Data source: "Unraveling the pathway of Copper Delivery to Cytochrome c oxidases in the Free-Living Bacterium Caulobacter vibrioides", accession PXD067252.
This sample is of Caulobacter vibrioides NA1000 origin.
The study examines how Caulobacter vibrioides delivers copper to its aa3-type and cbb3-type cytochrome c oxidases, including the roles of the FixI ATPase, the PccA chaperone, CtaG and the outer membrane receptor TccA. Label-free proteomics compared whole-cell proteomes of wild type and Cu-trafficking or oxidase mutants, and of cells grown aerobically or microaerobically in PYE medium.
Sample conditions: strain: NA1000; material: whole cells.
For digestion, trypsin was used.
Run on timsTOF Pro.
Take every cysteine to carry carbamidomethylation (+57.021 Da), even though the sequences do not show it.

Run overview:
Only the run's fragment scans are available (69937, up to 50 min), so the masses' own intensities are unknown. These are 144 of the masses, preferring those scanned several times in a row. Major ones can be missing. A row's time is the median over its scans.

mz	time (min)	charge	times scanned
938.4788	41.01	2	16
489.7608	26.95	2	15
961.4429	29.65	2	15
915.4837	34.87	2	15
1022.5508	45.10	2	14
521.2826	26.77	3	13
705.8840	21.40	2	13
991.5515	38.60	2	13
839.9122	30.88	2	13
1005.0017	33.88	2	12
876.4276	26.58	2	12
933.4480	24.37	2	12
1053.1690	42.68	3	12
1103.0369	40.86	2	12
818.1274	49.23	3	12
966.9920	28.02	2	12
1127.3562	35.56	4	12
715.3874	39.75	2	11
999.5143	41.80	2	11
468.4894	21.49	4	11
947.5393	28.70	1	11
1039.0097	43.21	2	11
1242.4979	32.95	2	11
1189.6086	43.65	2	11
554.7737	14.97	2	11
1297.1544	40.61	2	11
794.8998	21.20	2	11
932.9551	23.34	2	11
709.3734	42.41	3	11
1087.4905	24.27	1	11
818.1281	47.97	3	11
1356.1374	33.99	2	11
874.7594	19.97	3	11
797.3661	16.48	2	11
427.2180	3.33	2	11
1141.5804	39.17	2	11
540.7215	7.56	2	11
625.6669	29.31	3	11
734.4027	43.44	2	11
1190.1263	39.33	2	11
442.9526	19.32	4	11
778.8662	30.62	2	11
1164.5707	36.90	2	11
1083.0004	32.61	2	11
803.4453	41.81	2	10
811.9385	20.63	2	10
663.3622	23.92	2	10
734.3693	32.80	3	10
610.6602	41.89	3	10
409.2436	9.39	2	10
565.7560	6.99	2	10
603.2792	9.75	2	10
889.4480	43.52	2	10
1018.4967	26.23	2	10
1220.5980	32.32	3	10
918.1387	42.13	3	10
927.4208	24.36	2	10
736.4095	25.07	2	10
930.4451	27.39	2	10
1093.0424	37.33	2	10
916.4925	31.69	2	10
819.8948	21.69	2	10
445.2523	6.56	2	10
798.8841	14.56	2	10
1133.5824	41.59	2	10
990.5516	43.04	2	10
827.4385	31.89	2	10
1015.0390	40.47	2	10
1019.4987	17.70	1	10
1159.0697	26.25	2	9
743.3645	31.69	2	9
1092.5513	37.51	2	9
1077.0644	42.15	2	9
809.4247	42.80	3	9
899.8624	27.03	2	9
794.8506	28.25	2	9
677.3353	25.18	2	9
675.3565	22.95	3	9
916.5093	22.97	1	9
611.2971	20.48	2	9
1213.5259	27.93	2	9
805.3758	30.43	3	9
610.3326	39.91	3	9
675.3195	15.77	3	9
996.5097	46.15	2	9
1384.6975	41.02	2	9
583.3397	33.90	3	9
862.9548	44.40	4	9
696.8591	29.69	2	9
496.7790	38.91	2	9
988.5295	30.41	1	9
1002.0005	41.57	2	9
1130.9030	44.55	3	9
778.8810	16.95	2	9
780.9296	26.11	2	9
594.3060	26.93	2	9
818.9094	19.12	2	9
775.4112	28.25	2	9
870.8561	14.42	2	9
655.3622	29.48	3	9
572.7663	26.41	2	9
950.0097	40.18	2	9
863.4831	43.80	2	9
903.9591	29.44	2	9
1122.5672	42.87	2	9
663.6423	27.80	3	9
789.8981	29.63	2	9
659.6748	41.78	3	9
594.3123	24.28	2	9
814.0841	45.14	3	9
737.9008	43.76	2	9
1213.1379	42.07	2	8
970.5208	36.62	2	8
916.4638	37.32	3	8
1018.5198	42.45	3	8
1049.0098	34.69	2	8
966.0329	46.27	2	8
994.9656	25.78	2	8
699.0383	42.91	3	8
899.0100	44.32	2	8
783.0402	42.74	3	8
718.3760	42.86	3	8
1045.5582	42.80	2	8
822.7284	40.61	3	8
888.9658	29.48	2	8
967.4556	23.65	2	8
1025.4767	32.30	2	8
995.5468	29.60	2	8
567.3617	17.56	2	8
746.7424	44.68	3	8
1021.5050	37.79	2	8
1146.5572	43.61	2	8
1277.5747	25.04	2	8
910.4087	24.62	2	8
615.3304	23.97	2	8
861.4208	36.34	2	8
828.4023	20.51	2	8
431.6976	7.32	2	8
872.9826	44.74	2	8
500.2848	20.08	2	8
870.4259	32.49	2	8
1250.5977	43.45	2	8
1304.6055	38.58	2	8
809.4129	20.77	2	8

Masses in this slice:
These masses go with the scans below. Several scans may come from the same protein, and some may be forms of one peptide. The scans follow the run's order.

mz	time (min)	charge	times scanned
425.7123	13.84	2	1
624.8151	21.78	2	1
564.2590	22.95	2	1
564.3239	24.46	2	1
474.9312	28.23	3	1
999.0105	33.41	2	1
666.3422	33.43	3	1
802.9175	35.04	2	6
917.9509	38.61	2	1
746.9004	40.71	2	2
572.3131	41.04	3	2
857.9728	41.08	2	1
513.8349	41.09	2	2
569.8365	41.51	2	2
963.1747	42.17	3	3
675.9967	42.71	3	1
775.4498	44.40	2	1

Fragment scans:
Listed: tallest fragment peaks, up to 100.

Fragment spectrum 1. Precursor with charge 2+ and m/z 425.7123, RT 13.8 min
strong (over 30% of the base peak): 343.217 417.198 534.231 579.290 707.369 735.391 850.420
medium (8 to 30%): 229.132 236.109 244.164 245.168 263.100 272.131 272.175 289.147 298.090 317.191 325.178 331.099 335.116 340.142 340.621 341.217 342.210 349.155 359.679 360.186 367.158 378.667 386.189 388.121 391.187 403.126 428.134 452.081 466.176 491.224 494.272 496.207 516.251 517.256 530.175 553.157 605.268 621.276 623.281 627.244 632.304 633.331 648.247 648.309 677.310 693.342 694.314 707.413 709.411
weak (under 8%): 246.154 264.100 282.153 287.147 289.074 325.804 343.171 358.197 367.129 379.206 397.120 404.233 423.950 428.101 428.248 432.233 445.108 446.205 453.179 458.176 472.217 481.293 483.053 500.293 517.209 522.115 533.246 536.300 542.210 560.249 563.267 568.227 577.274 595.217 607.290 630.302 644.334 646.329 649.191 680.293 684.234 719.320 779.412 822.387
Peak labels: 229.132 is y2-NH3 | 246.154 is y2 | 272.131 is b2 | 317.191 is y3 | 359.679 is y6-NH3++ | 417.198 is p-NH3++ | 517.209 is b4-NH3 | 534.231 is b4 | 577.274 is a5 | 579.290 is y5 | 605.268 is b5 | 735.391 is y6 | 850.420 is p
Peptide candidates: {"DRFDAAR": "80%"}
From: Error-prone DNA polymerase (dnaE2, B8H427), if the peptide is right

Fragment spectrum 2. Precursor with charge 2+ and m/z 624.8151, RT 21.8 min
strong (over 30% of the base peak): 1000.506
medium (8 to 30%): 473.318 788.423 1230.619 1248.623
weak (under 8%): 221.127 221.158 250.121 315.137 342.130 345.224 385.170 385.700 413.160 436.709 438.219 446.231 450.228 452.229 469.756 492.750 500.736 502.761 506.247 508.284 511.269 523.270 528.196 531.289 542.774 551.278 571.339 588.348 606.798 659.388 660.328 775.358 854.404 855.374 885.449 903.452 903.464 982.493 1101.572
Peak labels: 221.127 is a2 | 342.130 is internal PDE | 452.229 is y8++ | 473.318 is y4 | 528.196 is internal PDEAD | 542.774 is y10-NH3++ | 551.278 is y10++ | 588.348 is y5 | 659.388 is y6 | 788.423 is y7 | 885.449 is y8-H2O | 903.452 is y8 | 982.493 is y9-H2O | 1000.506 is y9 | 1101.572 is y10 | 1248.623 is p
Peptide candidates: {"FTPDEADGLRK": "99%"}
From: Error-prone DNA polymerase (dnaE2, B8H427)

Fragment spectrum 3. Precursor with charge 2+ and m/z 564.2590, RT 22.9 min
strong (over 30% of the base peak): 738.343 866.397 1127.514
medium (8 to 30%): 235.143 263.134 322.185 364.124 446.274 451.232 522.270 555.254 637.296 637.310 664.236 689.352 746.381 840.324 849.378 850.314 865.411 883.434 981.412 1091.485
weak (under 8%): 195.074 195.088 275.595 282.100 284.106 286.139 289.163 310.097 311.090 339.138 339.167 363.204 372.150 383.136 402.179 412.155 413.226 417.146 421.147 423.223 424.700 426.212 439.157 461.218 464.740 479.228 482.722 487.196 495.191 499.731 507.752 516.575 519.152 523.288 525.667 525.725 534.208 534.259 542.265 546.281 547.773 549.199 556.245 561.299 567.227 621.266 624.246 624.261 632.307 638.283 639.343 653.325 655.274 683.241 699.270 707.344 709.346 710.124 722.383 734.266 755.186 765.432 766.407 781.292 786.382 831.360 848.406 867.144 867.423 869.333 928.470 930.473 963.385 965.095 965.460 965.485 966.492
Peak labels: 275.595 is b5-NH3++ | 284.106 is b5++ | 364.124 is b3-H2O | 421.147 is b4-H2O | 439.157 is b4 | 446.274 is y3 | 499.731 is y8++ | 549.199 is b5-H2O | 555.254 is p-H2O++ | 561.299 is y4 | 664.236 is b6-H2O | 689.352 is y5 | 746.381 is y6 | 850.314 is b7-H2O | 865.411 is y7-H2O | 866.397 is y7-NH3 | 883.434 is y7 | 963.385 is b8-H2O | 981.412 is b8
Peptide candidates: {"EDHGQDWLK": "99%"}
From: Error-prone DNA polymerase (dnaE2, B8H427)

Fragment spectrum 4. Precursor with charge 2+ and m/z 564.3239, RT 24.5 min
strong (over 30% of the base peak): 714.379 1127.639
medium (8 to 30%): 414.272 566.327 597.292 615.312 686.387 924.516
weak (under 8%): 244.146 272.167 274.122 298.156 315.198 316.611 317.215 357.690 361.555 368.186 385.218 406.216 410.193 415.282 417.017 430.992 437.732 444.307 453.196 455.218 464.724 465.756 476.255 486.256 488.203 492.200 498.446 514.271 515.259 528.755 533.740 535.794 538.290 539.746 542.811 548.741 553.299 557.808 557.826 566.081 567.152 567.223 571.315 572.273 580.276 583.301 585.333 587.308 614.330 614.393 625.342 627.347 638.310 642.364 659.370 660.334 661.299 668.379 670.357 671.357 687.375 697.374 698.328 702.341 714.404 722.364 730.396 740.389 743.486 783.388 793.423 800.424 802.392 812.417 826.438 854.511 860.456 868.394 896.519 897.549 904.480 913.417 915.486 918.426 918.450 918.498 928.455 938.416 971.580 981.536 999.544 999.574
Peak labels: 317.215 is y3 | 357.690 is b6++ | 368.186 is b3-NH3 | 385.218 is b3 | 406.216 is b7++ | 414.272 is y4 | 514.271 is b4 | 597.292 is b5-H2O | 614.393 is y6 | 615.312 is b5 | 686.387 is a6 | 714.379 is b6 | 793.423 is b7-H2O | 896.519 is a8 | 924.516 is b8 | 981.536 is b9 | 1127.639 is p
Peptide candidates: {"RLDETVPIGK": "99%"}
From: Error-prone DNA polymerase (dnaE2, B8H427)

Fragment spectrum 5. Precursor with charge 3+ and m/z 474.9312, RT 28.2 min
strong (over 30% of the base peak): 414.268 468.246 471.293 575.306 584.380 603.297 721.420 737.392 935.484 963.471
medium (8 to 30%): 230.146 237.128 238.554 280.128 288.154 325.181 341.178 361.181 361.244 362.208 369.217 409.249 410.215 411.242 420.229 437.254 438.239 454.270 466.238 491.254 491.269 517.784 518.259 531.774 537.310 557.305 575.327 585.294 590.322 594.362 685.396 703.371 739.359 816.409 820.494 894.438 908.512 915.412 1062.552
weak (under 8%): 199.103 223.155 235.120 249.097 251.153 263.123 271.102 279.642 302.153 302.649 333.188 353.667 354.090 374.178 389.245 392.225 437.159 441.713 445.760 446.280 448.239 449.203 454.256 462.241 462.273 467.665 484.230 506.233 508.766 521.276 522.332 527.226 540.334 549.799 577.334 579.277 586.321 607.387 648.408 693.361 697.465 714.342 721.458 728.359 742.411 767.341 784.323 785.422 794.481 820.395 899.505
Peak labels: 223.155 is a2 | 230.146 is y2-H2O | 251.153 is b2 | 302.153 is b5++ | 361.244 is y3 | 448.239 is b4-H2O | 466.238 is b4 | 531.774 is b10++ | 575.306 is a5 | 585.294 is b5-H2O | 603.297 is b5 | 607.387 is y5 | 721.420 is y7 | 816.409 is b8 | 820.494 is y8 | 935.484 is a9 | 963.471 is b9 | 1062.552 is b10
Peptide candidates: {"HLSQHVGGFVLTK": "99%"}
From: Error-prone DNA polymerase (dnaE2, B8H427)

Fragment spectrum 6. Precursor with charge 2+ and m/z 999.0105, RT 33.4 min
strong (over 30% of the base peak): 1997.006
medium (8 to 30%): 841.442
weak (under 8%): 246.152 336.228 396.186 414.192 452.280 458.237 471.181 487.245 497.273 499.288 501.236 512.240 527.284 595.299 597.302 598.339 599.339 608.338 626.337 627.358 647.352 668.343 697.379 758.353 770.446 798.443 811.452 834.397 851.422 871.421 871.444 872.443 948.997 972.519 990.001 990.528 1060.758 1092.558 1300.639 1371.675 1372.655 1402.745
Peak labels: 396.186 is b5-H2O | 414.192 is b5 | 458.237 is y4 | 499.288 is a6 | 527.284 is b6 | 595.299 is y5 | 608.338 is b7-H2O | 697.379 is b8 | 758.353 is y6 | 770.446 is a9 | 798.443 is b9 | 871.444 is y7 | 990.001 is p-H2O++ | 1300.639 is y11 | 1371.675 is y12 | 1402.745 is b14 | 1997.006 is p
Peptide candidates: {"TSGAPIVATNDVLYHGPER": "99%"}
From: Error-prone DNA polymerase (dnaE2, B8H427)

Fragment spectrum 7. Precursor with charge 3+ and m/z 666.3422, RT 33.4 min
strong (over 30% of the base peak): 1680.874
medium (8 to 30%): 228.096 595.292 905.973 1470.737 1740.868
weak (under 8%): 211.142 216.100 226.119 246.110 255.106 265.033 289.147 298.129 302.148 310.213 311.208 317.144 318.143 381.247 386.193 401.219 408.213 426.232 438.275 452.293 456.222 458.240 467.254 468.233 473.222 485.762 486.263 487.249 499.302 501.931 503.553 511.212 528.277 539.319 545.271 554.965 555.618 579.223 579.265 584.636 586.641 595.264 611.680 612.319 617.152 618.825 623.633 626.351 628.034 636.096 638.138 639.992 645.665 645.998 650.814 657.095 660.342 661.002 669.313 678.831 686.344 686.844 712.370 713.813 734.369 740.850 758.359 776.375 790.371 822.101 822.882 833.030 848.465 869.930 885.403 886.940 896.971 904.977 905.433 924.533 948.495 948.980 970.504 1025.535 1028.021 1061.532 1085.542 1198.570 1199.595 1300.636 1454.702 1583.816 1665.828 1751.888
Same neutral mass as scan 6, in a different charge state and at about the same time. Recurring here: that scan's y4, y5, y6 and y11.
Peak labels: 216.100 is internal TN | 226.119 is internal GAP | 228.096 is b3-H2O | 246.110 is b3 | 289.147 is y5-H2O++ | 310.213 is internal PIV | 317.144 is b4 | 401.219 is y3 | 458.240 is y4 | 485.762 is y8++ | 595.292 is y5 | 626.351 is b7 | 650.814 is y11++ | 660.342 is p-H2O+++ | 686.344 is y12++ | 758.359 is y6 | 904.977 is y17++ | 948.495 is y18++ | 970.504 is y8 | 1085.542 is y9 | 1199.595 is y10 | 1300.636 is y11 | 1470.737 is y13 | 1583.816 is y14 | 1680.874 is y15 | 1751.888 is y16
Peptide candidates: {"TSGAPIVATNDVLYHGPER": "99%"}
From: Error-prone DNA polymerase (dnaE2, B8H427)

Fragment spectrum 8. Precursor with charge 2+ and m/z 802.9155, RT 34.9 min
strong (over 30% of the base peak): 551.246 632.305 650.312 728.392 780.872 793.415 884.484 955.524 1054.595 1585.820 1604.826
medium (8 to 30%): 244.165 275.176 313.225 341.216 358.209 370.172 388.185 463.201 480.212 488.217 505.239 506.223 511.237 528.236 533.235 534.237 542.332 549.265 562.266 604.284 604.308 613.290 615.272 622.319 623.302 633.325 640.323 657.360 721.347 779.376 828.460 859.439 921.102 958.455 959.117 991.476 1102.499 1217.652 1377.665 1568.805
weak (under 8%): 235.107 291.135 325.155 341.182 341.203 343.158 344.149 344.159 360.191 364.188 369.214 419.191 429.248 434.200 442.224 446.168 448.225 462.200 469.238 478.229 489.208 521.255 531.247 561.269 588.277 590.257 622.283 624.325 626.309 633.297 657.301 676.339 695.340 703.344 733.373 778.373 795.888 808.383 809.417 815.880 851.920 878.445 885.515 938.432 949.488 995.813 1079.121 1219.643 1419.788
Peak labels: 244.165 is y2 | 341.182 is y3-NH3 | 343.158 is internal GVAD | 358.209 is y3 | 364.188 is internal TYV | 370.172 is b5-H2O | 388.185 is b5 | 429.248 is y4 | 533.235 is b6-H2O | 542.332 is y5 | 551.246 is b6 | 622.319 is a7 | 632.305 is b7-H2O | 640.323 is y6-NH3 | 650.312 is b7 | 657.360 is y6 | 703.344 is b8-H2O | 721.347 is b8 | 728.392 is y7 | 778.373 is b9 | 859.439 is b10-H2O | 884.484 is y9 | 955.524 is y10 | 1054.595 is y11 | 1217.652 is y12 | 1604.826 is p
Peptide candidates: {"ATGGTYVAGVADLANPK": "99%"}
From: Methyltransferase (CCNA_02340, A0A0H3CA74)

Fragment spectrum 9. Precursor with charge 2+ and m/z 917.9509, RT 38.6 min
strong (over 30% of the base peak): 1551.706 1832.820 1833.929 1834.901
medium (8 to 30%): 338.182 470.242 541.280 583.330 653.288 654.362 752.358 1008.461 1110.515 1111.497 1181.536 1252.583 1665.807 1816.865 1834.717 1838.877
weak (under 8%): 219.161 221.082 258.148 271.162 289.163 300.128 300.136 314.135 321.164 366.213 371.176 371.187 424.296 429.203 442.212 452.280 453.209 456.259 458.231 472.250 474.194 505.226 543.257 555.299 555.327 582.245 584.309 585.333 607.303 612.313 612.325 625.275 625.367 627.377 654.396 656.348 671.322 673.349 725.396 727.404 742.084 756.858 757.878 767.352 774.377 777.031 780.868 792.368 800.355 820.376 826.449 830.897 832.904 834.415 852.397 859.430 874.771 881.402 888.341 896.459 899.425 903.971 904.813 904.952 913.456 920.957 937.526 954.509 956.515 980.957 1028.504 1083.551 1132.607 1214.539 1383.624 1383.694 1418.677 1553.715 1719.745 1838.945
Peak labels: 300.136 is internal PAM | 338.182 is y2 | 371.176 is internal PAMA | 442.212 is internal PAMAA | 452.280 is b5 | 453.209 is y3 | 505.226 is y8++ | 543.257 is internal PAMAAT | 582.245 is y4 | 583.330 is b6 | 653.288 is y5 | 654.362 is b7 | 725.396 is b8 | 752.358 is y6 | 767.352 is y14-H2O++ | 826.449 is b9 | 832.904 is y15++ | 859.430 is y16-H2O++ | 881.402 is y7 | 954.509 is b10 | 1083.551 is b11 | 1110.515 is y9 | 1181.536 is y10 | 1252.583 is y11 | 1383.624 is y12 | 1551.706 is y14 | 1834.901 is p
Peptide candidates: {"VALPAMAATQEVAEDYR": "99%"}
From: Error-prone DNA polymerase (dnaE2, B8H427)

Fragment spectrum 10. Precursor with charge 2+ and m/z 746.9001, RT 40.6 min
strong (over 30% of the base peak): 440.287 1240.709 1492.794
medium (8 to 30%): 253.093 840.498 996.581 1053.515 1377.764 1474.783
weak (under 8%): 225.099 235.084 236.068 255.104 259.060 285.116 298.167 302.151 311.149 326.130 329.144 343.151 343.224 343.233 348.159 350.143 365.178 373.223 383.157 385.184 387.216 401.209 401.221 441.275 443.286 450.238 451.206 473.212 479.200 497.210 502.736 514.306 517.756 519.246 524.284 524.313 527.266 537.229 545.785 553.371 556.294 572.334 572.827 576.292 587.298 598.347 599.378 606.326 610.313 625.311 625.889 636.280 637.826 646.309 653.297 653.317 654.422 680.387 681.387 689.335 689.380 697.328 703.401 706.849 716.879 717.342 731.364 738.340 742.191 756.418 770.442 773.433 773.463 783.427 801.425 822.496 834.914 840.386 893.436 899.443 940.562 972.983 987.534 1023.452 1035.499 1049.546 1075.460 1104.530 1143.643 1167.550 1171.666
Peak labels: 225.099 is a2 | 235.084 is b2-H2O | 253.093 is b2 | 302.151 is internal PFG | 343.233 is y3 | 350.143 is b3 | 440.287 is y4 | 479.200 is b4-H2O | 497.210 is b4 | 527.266 is b9++ | 553.371 is y5 | 572.334 is y10++ | 587.298 is internal PFGVW | 625.311 is a6 | 653.297 is b6 | 654.422 is y6 | 680.387 is y12-H2O++ | 689.380 is y12++ | 822.496 is y7-H2O | 840.498 is y7 | 996.581 is y9 | 1035.499 is b9-H2O | 1053.515 is b9 | 1143.643 is y10 | 1240.709 is y11 | 1377.764 is y12 | 1492.794 is p
Peptide candidates: {"DHPFGVWTLPPVK": "99%"}
From: Methyltransferase (CCNA_02340, A0A0H3CA74)

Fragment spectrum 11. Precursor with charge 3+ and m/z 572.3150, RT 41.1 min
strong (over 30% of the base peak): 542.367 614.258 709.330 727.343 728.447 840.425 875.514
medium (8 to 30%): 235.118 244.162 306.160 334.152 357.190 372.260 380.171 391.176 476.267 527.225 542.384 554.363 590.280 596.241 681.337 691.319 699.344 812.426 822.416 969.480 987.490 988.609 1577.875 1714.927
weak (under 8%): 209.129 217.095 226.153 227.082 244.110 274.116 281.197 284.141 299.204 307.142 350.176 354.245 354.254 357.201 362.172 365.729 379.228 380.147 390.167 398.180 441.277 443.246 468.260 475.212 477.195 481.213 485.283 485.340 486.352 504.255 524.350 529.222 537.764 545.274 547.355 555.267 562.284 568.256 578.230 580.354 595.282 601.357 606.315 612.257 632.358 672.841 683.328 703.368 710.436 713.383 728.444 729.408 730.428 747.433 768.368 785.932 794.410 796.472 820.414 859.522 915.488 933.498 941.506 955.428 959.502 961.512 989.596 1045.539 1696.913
Peak labels: 226.153 is y2-H2O | 235.118 is b2 | 244.110 is internal WG | 244.162 is y2 | 357.190 is internal WGL | 372.260 is y3 | 380.147 is internal YES | 380.171 is b3-H2O | 390.167 is internal PYE | 391.176 is internal FWG | 398.180 is b3 | 477.195 is internal PYES | 485.340 is y4 | 527.225 is b4 | 542.367 is y5 | 590.280 is internal PYESL | 596.241 is b5-H2O | 614.258 is b5 | 699.344 is a6 | 703.368 is internal PYESLI | 709.330 is b6-H2O | 727.343 is b6 | 728.444 is y6 | 812.426 is a7 | 822.416 is b7-H2O | 840.425 is b7 | 875.514 is y7 | 959.502 is a8 | 969.480 is b8-H2O | 987.490 is b8 | 988.609 is y8 | 1577.875 is y13 | 1714.927 is p
Peptide candidates: {"HPYESLIFWGLKPK": "99%"}
From: Methyltransferase (CCNA_02340, A0A0H3CA74)

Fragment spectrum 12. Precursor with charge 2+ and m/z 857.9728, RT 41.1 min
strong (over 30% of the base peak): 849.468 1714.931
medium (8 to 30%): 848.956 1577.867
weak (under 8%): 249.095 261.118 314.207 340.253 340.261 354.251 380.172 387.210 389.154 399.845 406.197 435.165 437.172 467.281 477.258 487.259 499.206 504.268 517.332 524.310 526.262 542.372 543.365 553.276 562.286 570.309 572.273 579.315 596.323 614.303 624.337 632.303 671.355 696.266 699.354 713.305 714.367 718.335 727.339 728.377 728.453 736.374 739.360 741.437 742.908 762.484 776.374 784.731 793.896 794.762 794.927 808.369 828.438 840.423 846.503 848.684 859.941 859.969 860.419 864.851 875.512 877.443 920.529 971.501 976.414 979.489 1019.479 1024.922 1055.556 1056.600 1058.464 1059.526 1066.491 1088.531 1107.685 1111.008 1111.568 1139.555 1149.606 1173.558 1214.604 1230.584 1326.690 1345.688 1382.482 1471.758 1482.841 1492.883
Same neutral mass as scan 11, in a different charge state and at about the same time. Recurring here: scan 11's b6, b7, y5, y6, y7 and y13.
Peak labels: 314.207 is internal SLI | 354.251 is y3-H2O | 380.172 is b3-H2O | 542.372 is y5 | 727.339 is b6 | 728.453 is y6 | 840.423 is b7 | 848.956 is p-H2O++ | 849.468 is p-NH3++ | 875.512 is y7 | 1173.558 is b9 | 1230.584 is b10 | 1471.758 is b12 | 1577.867 is y13 | 1714.931 is p
Peptide candidates: {"HPYESLIFWGLKPK": "99%"}
From: Methyltransferase (CCNA_02340, A0A0H3CA74)

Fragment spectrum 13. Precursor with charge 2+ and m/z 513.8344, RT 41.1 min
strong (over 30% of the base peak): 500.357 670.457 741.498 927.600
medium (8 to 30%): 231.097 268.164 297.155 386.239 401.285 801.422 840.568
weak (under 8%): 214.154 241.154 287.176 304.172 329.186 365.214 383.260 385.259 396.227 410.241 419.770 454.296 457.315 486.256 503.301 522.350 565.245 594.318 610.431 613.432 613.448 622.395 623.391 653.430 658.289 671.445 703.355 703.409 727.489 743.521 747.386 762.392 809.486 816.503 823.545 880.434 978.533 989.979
Peak labels: 268.164 is b3-H2O | 396.227 is b5-H2O | 401.285 is y3 | 500.357 is y4 | 613.432 is y5 | 653.430 is y6-NH3 | 670.457 is y6 | 741.498 is y7 | 823.545 is y8-NH3 | 840.568 is y8 | 927.600 is y9
Peptide candidates: {"VSVAGLVLIR": "99%"}
From: Error-prone DNA polymerase (dnaE2, B8H427)

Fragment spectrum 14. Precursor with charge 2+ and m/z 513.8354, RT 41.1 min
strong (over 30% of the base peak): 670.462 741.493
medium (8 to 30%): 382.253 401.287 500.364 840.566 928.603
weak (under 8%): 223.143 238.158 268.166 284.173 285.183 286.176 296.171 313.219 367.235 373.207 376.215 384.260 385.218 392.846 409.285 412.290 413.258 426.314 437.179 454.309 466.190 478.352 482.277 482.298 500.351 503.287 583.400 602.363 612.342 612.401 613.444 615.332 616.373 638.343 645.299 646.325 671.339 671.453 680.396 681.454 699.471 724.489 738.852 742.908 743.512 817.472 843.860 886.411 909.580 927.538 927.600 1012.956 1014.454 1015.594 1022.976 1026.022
Same precursor as scan 13 and at about the same time. Recurring here: scan 13's y3, y4, y5, y6, y7, y8 and y9.
Peak labels: 268.166 is b3-H2O | 286.176 is b3 | 384.260 is y3-NH3 | 401.287 is y3 | 500.351 is y4 | 613.444 is y5 | 670.462 is y6 | 741.493 is y7 | 840.566 is y8 | 909.580 is y9-H2O | 927.600 is y9
Peptide candidates: {"VSVAGLVLIR": "99%"}
From: Error-prone DNA polymerase (dnaE2, B8H427)

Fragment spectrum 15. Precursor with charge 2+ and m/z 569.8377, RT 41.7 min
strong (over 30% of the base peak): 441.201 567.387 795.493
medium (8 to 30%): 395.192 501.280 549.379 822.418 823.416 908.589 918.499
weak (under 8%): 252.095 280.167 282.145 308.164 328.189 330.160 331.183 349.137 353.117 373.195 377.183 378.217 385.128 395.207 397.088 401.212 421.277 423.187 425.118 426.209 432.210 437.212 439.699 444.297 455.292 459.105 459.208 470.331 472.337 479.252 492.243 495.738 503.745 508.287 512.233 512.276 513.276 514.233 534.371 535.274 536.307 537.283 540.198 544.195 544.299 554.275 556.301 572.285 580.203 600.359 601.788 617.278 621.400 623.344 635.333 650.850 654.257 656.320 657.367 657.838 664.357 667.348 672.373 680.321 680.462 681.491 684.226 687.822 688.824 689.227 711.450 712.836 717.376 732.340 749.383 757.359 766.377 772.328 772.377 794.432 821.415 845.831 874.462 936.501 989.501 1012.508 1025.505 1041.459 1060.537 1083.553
Peak labels: 421.277 is internal IPPL | 441.201 is b4-H2O | 459.208 is b4 | 470.331 is y4 | 544.299 is a5 | 554.275 is b5-H2O | 567.387 is y5 | 572.285 is b5 | 680.462 is y6 | 795.493 is y7 | 908.589 is y8
Peptide candidates: {"ETLDIPPLLK": "99%"}
From: Error-prone DNA polymerase (dnaE2, B8H427)

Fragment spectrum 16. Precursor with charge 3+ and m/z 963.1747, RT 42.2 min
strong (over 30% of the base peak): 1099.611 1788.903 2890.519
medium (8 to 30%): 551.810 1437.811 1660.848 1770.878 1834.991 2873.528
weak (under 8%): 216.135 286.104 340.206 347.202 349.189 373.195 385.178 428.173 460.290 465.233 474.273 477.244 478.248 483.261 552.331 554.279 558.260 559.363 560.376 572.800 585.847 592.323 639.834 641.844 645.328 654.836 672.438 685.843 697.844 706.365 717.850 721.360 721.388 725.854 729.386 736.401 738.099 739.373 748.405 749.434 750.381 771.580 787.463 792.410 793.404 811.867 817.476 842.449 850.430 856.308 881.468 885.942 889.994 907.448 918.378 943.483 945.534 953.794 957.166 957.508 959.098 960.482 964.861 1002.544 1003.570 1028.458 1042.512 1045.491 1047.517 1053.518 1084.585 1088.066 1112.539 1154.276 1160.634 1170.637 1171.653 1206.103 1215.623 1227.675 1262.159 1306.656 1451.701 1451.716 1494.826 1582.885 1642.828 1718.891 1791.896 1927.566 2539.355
Peak labels: 347.202 is y3 | 349.189 is b3 | 460.290 is y4 | 559.363 is y5 | 645.328 is b12-NH3++ | 672.438 is y6 | 721.360 is b6 | 725.854 is b14++ | 787.463 is y7 | 792.410 is b7 | 850.430 is b17-H2O++ | 885.942 is b18-H2O++ | 943.483 is b19++ | 945.534 is y9 | 957.166 is p-H2O+++ | 957.508 is p-NH3+++ | 1002.544 is y10 | 1042.512 is b22-NH3++ | 1053.518 is b9 | 1099.611 is y11 | 1170.637 is y12 | 1206.103 is b25-NH3++ | 1227.675 is y13 | 1262.159 is b26-H2O++ | 1306.656 is b12 | 1437.811 is y15 | 1494.826 is y16 | 1642.828 is b16-H2O | 1660.848 is b16 | 1770.878 is b18-H2O | 1788.903 is b18 | 1834.991 is y20 | 2539.355 is y26
Peptide candidates: {"YGKPQFANFGPVSGPLGAPGSADIVLTAR": "99%"}
From: Methyltransferase (CCNA_02340, A0A0H3CA74)

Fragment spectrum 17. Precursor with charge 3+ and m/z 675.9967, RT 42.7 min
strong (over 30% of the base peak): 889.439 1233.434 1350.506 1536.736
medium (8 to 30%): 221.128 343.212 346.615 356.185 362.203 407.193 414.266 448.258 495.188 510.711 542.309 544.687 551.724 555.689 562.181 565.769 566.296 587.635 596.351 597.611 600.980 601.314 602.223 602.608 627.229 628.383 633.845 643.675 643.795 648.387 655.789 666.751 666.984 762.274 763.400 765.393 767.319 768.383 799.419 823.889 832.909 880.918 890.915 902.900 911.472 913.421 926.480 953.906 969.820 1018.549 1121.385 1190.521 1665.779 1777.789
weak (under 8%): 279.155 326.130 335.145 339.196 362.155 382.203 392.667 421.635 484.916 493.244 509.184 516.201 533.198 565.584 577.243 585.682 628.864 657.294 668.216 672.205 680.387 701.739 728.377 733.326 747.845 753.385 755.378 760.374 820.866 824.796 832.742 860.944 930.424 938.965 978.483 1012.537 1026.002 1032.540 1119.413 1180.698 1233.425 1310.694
Peak labels: 221.128 is a2 | 362.203 is b3 | 382.203 is y7++ | 448.258 is y4 | 733.326 is b12++ | 763.400 is y7 | 768.383 is y13++ | 823.889 is y14-H2O++ | 832.909 is y14++ | 880.918 is y15-NH3++ | 889.439 is y15++
Peptide candidates: {"TFIEWDKDDIDSLGLMK": "90%"}
From: Error-prone DNA polymerase (dnaE2, B8H427)

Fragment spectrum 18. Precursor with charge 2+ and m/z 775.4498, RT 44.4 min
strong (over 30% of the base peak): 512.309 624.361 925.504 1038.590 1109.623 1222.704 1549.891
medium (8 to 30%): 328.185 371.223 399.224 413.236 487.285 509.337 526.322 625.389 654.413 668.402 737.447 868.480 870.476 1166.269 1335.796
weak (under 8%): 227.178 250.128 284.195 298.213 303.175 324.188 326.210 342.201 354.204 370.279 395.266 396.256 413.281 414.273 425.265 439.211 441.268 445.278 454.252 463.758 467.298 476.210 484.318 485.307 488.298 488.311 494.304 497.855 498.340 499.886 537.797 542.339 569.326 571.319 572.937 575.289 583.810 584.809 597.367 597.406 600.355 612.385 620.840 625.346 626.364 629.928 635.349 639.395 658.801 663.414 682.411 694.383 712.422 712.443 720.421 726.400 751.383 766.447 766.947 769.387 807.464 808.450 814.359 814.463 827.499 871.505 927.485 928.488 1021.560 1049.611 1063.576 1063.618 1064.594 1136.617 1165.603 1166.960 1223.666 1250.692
Peak labels: 298.213 is internal ILA | 303.175 is y2 | 328.185 is b3 | 342.201 is internal DIL | 413.236 is internal DILA | 439.211 is internal GMLH | 441.268 is b4 | 494.304 is b5-H2O | 512.309 is b5 | 624.361 is y5 | 625.389 is b6 | 654.413 is a7 | 668.402 is y12++ | 682.411 is b7 | 720.421 is y6-NH3 | 737.447 is y6 | 766.447 is p-H2O++ | 766.947 is p-NH3++ | 868.480 is y7 | 925.504 is y8 | 1021.560 is y9-NH3 | 1038.590 is y9 | 1063.576 is b10 | 1109.623 is y10 | 1222.704 is y11 | 1335.796 is y12 | 1549.891 is p
Peptide candidates: {"VDILALGMLHAIQR": "99%"}
From: Error-prone DNA polymerase (dnaE2, B8H427)

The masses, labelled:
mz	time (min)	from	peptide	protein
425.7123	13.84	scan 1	DRFDAAR (uncertain)	dnaE2, if the peptide is right
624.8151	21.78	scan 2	FTPDEADGLRK	dnaE2
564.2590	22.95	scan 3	EDHGQDWLK	dnaE2
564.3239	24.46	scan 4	RLDETVPIGK	dnaE2
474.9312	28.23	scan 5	HLSQHVGGFVLTK	dnaE2
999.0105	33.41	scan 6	TSGAPIVATNDVLYHGPER	dnaE2
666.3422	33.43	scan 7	TSGAPIVATNDVLYHGPER	dnaE2
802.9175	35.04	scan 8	ATGGTYVAGVADLANPK	Methyltransferase (A0A0H3CA74)
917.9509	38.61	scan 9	VALPAMAATQEVAEDYR	dnaE2
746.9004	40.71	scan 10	DHPFGVWTLPPVK	Methyltransferase (A0A0H3CA74)
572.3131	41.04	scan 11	HPYESLIFWGLKPK	Methyltransferase (A0A0H3CA74)
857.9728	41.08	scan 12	HPYESLIFWGLKPK	Methyltransferase (A0A0H3CA74)
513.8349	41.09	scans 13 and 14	VSVAGLVLIR	dnaE2
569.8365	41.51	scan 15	ETLDIPPLLK	dnaE2
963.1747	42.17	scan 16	YGKPQFANFGPVSGPLGAPGSADIVLTAR	Methyltransferase (A0A0H3CA74)
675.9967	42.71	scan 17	TFIEWDKDDIDSLGLMK	dnaE2
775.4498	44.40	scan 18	VDILALGMLHAIQR	dnaE2

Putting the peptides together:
- Scans 2, 3, 4, 5, 6, 7, 9, 13, 14, 15, 17 and 18: 10 peptides of Error-prone DNA polymerase (dnaE2, B8H427). These scans cover residues 176-194, 480-492, 494-503, 510-540, 547-555, 674-684, 841-850, 921-937 and 975-984 of its 1083 residues. Scan 1 may belong here too.
- Scans 8, 10, 11, 12 and 16: 4 peptides of Methyltransferase (CCNA_02340, A0A0H3CA74). These scans cover residues 50-63, 86-102, 124-152 and 233-245 of its 280 residues.